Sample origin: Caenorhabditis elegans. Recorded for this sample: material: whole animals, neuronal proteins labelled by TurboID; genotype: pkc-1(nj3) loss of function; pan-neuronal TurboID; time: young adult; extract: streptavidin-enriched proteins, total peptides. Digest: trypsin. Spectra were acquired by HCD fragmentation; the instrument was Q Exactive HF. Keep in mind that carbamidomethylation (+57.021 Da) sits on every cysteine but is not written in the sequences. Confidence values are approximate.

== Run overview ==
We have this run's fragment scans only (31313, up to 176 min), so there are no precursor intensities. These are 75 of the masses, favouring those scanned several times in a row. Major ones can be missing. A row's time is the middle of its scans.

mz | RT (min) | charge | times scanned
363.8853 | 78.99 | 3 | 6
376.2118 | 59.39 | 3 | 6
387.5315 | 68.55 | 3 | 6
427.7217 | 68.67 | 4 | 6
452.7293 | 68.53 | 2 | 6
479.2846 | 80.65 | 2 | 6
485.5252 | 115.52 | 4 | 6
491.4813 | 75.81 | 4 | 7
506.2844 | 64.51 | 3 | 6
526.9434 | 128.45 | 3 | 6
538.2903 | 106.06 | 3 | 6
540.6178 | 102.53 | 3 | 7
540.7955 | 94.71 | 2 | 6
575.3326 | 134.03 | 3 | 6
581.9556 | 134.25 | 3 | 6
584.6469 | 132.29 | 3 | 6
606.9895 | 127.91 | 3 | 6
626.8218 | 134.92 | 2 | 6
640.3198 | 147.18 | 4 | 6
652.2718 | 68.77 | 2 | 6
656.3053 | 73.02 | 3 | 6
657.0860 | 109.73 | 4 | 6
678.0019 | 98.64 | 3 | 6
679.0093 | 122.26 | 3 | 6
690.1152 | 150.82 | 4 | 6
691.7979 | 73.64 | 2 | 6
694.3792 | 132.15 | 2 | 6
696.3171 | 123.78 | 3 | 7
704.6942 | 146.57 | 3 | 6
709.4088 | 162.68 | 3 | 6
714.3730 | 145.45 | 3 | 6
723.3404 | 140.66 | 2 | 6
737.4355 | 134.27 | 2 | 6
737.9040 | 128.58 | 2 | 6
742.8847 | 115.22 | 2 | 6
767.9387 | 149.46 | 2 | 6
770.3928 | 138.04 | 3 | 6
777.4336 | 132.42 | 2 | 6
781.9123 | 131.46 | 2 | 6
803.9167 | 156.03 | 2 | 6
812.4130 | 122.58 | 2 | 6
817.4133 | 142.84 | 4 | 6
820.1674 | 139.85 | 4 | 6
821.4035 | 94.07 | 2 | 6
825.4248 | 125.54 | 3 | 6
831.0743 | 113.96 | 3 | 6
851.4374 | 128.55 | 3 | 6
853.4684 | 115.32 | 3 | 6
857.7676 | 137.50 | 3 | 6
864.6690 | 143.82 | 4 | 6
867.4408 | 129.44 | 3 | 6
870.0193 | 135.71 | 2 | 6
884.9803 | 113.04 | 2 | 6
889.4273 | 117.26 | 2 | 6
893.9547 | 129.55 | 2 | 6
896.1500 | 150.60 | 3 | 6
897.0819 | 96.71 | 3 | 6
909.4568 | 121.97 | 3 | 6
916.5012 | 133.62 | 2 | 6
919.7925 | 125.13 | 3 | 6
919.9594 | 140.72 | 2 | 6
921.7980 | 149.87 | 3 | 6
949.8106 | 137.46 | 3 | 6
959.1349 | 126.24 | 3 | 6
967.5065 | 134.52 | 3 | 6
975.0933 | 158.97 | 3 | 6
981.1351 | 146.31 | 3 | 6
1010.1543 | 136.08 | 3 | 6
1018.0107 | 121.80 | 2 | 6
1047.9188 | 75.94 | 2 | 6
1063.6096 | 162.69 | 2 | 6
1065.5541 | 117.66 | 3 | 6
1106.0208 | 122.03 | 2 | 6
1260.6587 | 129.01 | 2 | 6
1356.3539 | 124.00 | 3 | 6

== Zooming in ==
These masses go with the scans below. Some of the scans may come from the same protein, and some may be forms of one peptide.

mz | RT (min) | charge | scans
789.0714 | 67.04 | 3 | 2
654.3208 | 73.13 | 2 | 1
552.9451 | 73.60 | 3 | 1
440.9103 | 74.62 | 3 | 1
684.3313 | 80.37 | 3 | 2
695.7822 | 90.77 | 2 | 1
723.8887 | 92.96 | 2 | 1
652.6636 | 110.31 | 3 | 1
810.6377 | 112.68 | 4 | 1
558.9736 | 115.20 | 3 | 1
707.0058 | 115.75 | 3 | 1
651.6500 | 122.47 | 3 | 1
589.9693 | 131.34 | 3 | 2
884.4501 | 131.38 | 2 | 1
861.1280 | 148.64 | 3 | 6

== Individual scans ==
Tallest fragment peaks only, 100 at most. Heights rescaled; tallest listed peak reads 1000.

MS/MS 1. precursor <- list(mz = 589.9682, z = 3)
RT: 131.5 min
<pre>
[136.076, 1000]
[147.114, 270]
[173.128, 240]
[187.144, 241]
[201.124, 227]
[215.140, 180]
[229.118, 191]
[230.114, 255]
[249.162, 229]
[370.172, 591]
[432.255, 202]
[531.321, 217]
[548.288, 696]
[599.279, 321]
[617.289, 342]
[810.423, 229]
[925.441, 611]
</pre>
Explained peaks: 136.076: imm. Y, 147.114: y1, 187.144: int(TI-CO), 201.124: int(LD-CO), 215.140: int(TI), 229.118: int(LD), 230.114: b2, 370.172: b4-H2O, 548.288: y4, 599.279: b6-H2O, 617.289: b6, 810.423: y6, 925.441: y7
Proposed peptide: TQSAQTILDYVCQLK
Probability: 0.90
Other possibilities: none close

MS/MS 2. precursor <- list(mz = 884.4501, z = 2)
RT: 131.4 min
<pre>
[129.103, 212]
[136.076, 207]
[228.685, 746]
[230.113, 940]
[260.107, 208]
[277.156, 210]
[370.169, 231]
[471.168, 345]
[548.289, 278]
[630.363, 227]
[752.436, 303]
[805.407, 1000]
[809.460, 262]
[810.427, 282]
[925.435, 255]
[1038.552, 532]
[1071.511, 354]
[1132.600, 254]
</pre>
Same neutral mass as scan 1, at another charge and at about the same time. Shared peaks include that scan's b2, y4, y6 and y7.
Explained peaks: 129.103: y1-H2O, 136.076: imm. Y, 230.113: b2, 370.169: b4-H2O, 548.289: y4, 810.427: y6, 925.435: y7
Proposed peptide: TQSAQTILDYVCQLK
Probability: 0.90
Other possibilities: none close

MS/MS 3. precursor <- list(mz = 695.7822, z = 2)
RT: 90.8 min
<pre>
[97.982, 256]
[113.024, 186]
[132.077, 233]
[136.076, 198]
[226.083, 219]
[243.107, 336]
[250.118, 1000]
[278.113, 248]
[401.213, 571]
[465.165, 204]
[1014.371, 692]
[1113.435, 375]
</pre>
Explained peaks: 136.076: imm. Y, 250.118: a2, 278.113: b2, 1014.371: y8, 1113.435: y9
Proposed peptide: NYVEDDDSMFR
Probability: 0.60
Other possibilities: none close

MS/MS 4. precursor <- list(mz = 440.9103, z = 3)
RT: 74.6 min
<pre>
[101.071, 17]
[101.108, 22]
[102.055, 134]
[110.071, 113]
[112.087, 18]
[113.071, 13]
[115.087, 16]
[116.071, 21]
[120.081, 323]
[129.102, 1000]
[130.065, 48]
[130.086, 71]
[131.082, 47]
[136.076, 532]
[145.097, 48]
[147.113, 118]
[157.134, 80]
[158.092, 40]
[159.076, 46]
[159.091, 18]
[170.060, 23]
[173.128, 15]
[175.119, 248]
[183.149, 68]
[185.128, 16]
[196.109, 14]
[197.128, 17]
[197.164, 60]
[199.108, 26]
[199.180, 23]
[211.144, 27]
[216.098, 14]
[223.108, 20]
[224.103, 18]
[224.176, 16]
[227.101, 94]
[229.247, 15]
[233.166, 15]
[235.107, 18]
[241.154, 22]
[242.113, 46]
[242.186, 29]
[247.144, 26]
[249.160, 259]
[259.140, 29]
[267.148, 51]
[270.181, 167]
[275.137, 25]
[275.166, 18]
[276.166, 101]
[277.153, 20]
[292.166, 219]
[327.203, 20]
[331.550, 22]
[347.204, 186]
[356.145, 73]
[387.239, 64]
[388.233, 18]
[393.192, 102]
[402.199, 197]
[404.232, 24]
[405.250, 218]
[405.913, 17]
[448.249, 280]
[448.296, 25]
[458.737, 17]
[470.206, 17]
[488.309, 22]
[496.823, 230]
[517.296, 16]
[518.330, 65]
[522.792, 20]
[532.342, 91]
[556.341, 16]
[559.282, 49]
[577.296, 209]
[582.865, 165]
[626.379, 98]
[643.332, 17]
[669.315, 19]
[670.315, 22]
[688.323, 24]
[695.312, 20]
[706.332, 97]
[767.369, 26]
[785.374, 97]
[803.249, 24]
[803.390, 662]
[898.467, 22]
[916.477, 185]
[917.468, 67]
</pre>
Explained peaks: 101.108: imm. K, 102.055: imm. E, 112.087: imm. R-NH3, 136.076: imm. Y, 158.092: y1-NH3, 175.119: y1, 183.149: int(LP-CO), 199.108: int(PE-CO), 211.144: int(LP), 227.101: int(PE), 242.186: int(KL), 249.160: a2, 259.140: b2-H2O, 276.166: y2, 277.153: b2, 292.166: int(YK), 347.204: y3, 356.145: int(PEE), 387.239: b3-H2O, 393.192: y7-H2O^2, 402.199: y7^2, 405.250: b3, 448.249: y4, 458.737: y8^2, 518.330: b4, 522.792: y9^2, 559.282: y5-H2O, 577.296: y5, 688.323: y6-H2O, 706.332: y6, 785.374: y7-H2O, 803.390: y7, 898.467: y8-H2O, 916.477: y8
Proposed peptide: LYKLPEETATR
Probability: 0.99
Other possibilities: none close

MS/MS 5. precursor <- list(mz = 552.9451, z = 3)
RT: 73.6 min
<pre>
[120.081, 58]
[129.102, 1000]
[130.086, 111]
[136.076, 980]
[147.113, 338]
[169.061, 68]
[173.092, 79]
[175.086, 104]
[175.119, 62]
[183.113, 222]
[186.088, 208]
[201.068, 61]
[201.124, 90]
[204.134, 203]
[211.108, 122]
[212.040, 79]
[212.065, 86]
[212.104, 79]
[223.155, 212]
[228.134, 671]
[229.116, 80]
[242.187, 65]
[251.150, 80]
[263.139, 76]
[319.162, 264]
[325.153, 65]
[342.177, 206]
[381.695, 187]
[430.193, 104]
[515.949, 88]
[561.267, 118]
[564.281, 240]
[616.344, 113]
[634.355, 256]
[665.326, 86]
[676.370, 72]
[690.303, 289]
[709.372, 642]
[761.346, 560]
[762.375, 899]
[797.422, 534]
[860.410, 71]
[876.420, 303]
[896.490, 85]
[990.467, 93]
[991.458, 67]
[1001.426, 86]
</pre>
Explained peaks: 129.102: y1-H2O, 130.086: y1-NH3, 136.076: imm. Y, 147.113: y1, 204.134: y2, 319.162: y3, 430.193: y4-NH3, 561.267: y5, 616.344: b6-H2O, 634.355: b6, 690.303: y6, 761.346: y7, 797.422: b7, 860.410: y8, 896.490: b8
Proposed peptide: KGVVYSYVAENQN(+0.98)GK
Probability: 0.99
Other possibilities: none close

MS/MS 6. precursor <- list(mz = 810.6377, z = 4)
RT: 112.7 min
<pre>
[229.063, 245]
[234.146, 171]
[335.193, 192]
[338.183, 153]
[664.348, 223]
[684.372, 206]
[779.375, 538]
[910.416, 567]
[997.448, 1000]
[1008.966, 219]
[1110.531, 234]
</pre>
Explained peaks: 234.146: y2, 335.193: y3, 338.183: b3, 664.348: y6, 779.375: y7, 910.416: y8, 997.448: y9, 1008.966: b18^2, 1110.531: y10
Proposed peptide: TVHTN(+0.98)GTTLICTEEKQDSILSMDESLTSK
Probability: 0.85
Other possibilities: none close

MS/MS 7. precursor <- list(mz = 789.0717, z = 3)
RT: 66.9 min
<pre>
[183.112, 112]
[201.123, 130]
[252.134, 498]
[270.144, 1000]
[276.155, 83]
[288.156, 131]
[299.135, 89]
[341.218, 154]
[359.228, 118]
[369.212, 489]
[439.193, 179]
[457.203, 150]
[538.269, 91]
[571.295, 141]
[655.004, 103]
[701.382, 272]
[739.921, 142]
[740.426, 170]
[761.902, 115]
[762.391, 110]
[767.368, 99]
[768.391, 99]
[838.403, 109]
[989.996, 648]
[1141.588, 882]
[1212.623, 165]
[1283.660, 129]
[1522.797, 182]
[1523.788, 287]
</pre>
Explained peaks: 183.112: b2-H2O, 201.123: b2, 270.144: b3-H2O, 276.155: y2, 288.156: b3, 299.135: int(PSGG), 369.212: b4-H2O, 457.203: int(PSGGSA), 571.295: y12^2, 701.382: y6, 761.902: y17^2, 989.996: y23^2, 1141.588: y12, 1212.623: y13, 1283.660: y14, 1522.797: y17, 1523.788: y17 isotope
Proposed peptide: LSSVPSGGSAPAAAAPSGGAAPKAEEK
Probability: 0.90
Other possibilities: none close

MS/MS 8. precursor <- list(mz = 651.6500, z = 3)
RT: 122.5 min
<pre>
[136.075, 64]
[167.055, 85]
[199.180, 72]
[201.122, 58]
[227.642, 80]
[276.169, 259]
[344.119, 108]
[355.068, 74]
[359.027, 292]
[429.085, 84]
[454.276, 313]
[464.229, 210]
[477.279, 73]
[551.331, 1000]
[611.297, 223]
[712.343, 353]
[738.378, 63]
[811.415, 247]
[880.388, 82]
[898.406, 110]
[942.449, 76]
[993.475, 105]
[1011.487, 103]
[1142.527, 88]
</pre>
Explained peaks: 464.229: y4, 611.297: y5, 712.343: y6, 811.415: y7, 880.388: b9-H2O, 898.406: b9, 942.449: y8, 993.475: b10-H2O, 1011.487: b10, 1142.527: b11
Proposed peptide: AFATHPDASIMVTFASMR
Probability: 0.90
Other possibilities: none close

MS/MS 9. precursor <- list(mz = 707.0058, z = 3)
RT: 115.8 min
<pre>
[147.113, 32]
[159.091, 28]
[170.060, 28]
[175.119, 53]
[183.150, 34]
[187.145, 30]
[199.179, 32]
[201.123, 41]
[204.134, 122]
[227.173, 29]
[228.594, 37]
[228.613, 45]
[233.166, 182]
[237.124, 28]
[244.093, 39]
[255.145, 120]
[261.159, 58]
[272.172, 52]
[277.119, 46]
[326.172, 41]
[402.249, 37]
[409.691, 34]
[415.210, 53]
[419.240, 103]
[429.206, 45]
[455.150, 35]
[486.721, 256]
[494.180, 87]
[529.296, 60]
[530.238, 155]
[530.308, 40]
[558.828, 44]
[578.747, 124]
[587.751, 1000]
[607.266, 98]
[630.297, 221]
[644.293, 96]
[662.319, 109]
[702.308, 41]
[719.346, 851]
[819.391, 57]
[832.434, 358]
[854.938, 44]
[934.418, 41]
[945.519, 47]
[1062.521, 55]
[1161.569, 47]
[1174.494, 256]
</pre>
Explained peaks: 175.119: y1, 199.179: int(LL-CO), 227.173: int(LL), 244.093: int(NE), 255.145: y2-NH3, 272.172: y2, 277.119: int(EF), 419.240: y3, 429.206: b7^2, 455.150: int(HDSD), 486.721: b8^2, 494.180: b4, 530.238: b9^2, 578.747: b10-H2O^2, 587.751: b10^2, 607.266: b5, 644.293: b11^2, 662.319: y5, 719.346: y6, 832.434: y7, 945.519: y8, 1174.494: b10
Proposed peptide: CN(-17.03)VHLLHDSDIIGNEFPR
Probability: 0.70
Other possibilities: none close

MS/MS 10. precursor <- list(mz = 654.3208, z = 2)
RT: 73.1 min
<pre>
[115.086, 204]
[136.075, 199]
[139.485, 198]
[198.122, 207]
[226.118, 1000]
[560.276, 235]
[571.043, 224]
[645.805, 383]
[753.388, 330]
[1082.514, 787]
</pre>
Explained peaks: 198.122: a2, 226.118: b2, 645.805: parent-NH3^2, 753.388: y7, 1082.514: y10
Proposed peptide: PQNNTSSSFLGR
Probability: 0.60
Other possibilities: none close

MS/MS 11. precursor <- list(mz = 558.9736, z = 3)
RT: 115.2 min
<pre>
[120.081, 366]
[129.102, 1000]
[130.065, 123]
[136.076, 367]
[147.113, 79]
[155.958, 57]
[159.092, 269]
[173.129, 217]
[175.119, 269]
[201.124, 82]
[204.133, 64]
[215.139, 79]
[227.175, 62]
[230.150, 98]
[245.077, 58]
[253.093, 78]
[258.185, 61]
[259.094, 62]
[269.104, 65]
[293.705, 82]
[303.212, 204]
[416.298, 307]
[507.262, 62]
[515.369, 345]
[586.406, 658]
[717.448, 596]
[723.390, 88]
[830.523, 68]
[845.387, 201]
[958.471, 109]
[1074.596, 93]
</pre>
Explained peaks: 175.119: y1, 230.150: b2, 245.077: int(DE), 258.185: y4^2, 259.094: int(EE), 293.705: y5^2, 303.212: y2, 416.298: y3, 515.369: y4, 586.406: y5, 717.448: y6, 723.390: y12^2, 830.523: y7, 845.387: b7, 958.471: b8, 1074.596: y9
Proposed peptide: TKEELDELMAVIKR
Probability: 0.98
Other possibilities: none close

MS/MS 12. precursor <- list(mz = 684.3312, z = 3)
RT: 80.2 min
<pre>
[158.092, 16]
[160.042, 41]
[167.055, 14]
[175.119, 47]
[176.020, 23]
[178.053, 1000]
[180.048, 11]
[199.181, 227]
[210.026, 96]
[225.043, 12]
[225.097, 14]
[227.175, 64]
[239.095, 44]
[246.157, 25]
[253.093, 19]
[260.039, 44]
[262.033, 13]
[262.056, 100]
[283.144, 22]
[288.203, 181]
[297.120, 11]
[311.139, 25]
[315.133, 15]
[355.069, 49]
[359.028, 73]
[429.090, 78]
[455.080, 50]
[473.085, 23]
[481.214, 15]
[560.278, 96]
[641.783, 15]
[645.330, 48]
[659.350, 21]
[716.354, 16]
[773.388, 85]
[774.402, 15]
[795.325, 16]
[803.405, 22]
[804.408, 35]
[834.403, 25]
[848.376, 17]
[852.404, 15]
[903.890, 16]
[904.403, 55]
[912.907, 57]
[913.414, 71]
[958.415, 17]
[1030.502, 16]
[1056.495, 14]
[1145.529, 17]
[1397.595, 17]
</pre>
Explained peaks: 158.092: y1-NH3, 175.119: y1, 199.181: a2, 227.175: b2, 288.203: y2, 641.783: y12^2, 645.330: y6, 773.388: y8, 848.376: y16^2, 903.890: y17-H2O^2, 904.403: y17-NH3^2, 912.907: y17^2, 913.414: y17^2 isotope, 1030.502: y10, 1145.529: y11, 1397.595: y13
Proposed peptide: LIENAIDHDEQGAGNADLR
Probability: 0.99
Other possibilities: none close

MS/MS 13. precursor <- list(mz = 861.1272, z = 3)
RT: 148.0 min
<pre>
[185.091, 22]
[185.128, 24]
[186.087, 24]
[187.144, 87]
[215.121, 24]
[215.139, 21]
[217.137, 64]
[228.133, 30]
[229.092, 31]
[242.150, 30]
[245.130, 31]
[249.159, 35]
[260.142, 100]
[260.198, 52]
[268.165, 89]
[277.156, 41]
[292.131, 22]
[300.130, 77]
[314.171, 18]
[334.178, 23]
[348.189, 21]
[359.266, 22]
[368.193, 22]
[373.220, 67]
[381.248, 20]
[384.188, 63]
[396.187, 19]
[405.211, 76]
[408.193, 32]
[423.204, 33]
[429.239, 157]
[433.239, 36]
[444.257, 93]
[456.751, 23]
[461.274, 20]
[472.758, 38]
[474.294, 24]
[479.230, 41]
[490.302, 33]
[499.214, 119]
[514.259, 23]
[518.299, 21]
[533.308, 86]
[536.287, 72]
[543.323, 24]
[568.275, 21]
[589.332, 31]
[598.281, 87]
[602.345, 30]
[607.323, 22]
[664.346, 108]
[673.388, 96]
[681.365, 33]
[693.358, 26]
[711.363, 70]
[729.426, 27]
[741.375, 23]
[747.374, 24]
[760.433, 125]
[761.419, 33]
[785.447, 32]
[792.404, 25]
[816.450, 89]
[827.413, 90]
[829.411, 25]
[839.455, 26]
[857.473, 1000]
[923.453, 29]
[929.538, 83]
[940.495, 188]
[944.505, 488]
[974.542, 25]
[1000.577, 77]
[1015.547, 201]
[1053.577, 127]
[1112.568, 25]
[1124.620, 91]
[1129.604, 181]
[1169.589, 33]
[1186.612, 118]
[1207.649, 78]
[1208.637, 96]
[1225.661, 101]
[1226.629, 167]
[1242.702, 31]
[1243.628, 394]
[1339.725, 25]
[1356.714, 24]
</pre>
Explained peaks: 185.091: int(SP), 185.128: int(LA), 186.087: int(NA), 187.144: int(TL-CO), 215.139: int(TL), 228.133: int(LGG), 229.092: int(GGN), 242.150: int(LGA), 249.159: int(YL-CO), 260.142: b2, 260.198: y2, 277.156: int(YL), 292.131: int(GAY), 300.130: int(GGNA), 334.178: int(YLG), 359.266: y3, 384.188: int(PSAQ), 405.211: b7-H2O^2, 423.204: b3, 429.239: y8^2, 461.274: int(AYLL), 472.758: y9^2, 474.294: y4, 499.214: int(PSAQD), 518.299: b9-H2O^2, 536.287: b4, 598.281: int(PSAQDV), 602.345: y5, 664.346: b6, 673.388: y6, 760.433: y7, 827.413: b7, 839.455: y8-H2O, 857.473: y8, 923.453: b8-NH3, 940.495: b8, 944.505: y9, 1015.547: y10, 1053.577: b9, 1112.568: y11-NH3, 1124.620: b10, 1129.604: y11, 1169.589: y12-NH3, 1186.612: y12, 1207.649: b11-H2O, 1208.637: b11-NH3, 1225.661: b11, 1243.628: y13, 1356.714: y14
Proposed peptide: MKYLGAYLLATLGGNASPSAQDVLK
Probability: 0.99
Other possibilities: none close

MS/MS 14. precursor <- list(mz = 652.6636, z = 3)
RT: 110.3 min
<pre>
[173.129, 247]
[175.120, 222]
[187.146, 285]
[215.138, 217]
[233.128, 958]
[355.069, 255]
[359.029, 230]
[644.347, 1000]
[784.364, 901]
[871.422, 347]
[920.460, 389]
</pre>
Explained peaks: 175.120: y1, 187.146: a2, 215.138: b2, 644.347: y6, 871.422: y16^2, 920.460: y8
Proposed peptide: LTPYGGPNHVEFPAPFGR
Probability: 0.60
Other possibilities: none close

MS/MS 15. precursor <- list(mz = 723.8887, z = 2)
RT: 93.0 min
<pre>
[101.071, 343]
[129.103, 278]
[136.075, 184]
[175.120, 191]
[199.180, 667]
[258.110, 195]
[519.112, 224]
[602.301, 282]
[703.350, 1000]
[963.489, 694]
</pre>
Explained peaks: 101.071: imm. Q, 175.120: y1, 199.180: a2, 258.110: int(QE), 602.301: y5, 703.350: y6, 963.489: y8
Proposed peptide: ILQEFITQQGNR
Probability: 0.90
Other possibilities: none close

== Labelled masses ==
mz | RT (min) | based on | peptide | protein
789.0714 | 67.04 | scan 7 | LSSVPSGGSAPAAAAPSGGAAPKAEEK | rplp-2.1
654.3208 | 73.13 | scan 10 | PQNNTSSSFLGR (uncertain) | frm-4, if the peptide is right
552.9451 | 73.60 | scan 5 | KGVVYSYVAENQN(+0.98)GK | nmt-1
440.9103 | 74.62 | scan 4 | LYKLPEETATR | nmt-1
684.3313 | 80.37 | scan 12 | LIENAIDHDEQGAGNADLR | unc-64
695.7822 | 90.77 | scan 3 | NYVEDDDSMFR (uncertain) | nmt-1, if the peptide is right
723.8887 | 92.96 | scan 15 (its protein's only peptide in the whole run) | ILQEFITQQGNR | apm-1 (rests on one peptide)
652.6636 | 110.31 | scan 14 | LTPYGGPNHVEFPAPFGR (uncertain) | acly-1, if the peptide is right
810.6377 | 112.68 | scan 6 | TVHTN(+0.98)GTTLICTEEKQDSILSMDESLTSK | frm-4
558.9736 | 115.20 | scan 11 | TKEELDELMAVIKR | unc-64
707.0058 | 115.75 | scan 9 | CN(-17.03)VHLLHDSDIIGNEFPR (uncertain) | frm-4, if the peptide is right
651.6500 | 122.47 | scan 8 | AFATHPDASIMVTFASMR | acly-1
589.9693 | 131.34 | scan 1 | TQSAQTILDYVCQLK | frm-4
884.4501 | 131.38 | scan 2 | TQSAQTILDYVCQLK | frm-4
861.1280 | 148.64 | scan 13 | MKYLGAYLLATLGGNASPSAQDVLK | rplp-2.1

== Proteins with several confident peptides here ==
- Scans 1, 2 and 6: 2 peptides of FERM domain-containing protein (frm-4, Q95Q79). These scans cover residues 48-62 and 542-570 of its 643 residues. Scans 9 and 10 may belong here too.
- Scans 4 and 5: 2 peptides of Probable glycylpeptide N-tetradecanoyltransferase (nmt-1, P46548). These scans cover residues 279-289 and 333-347 of its 450 residues. Scan 3 may belong here too.
- Scans 7 and 13: 2 peptides of Large ribosomal subunit protein P2 (rplp-2.1, O01504). These scans cover residues 1-25 and 62-88 of its 107 residues.
- Scans 11 and 12: 2 peptides of Syntaxin-1A homolog (unc-64, O16000). These scans cover residues 73-86 and 97-115 of its 291 residues.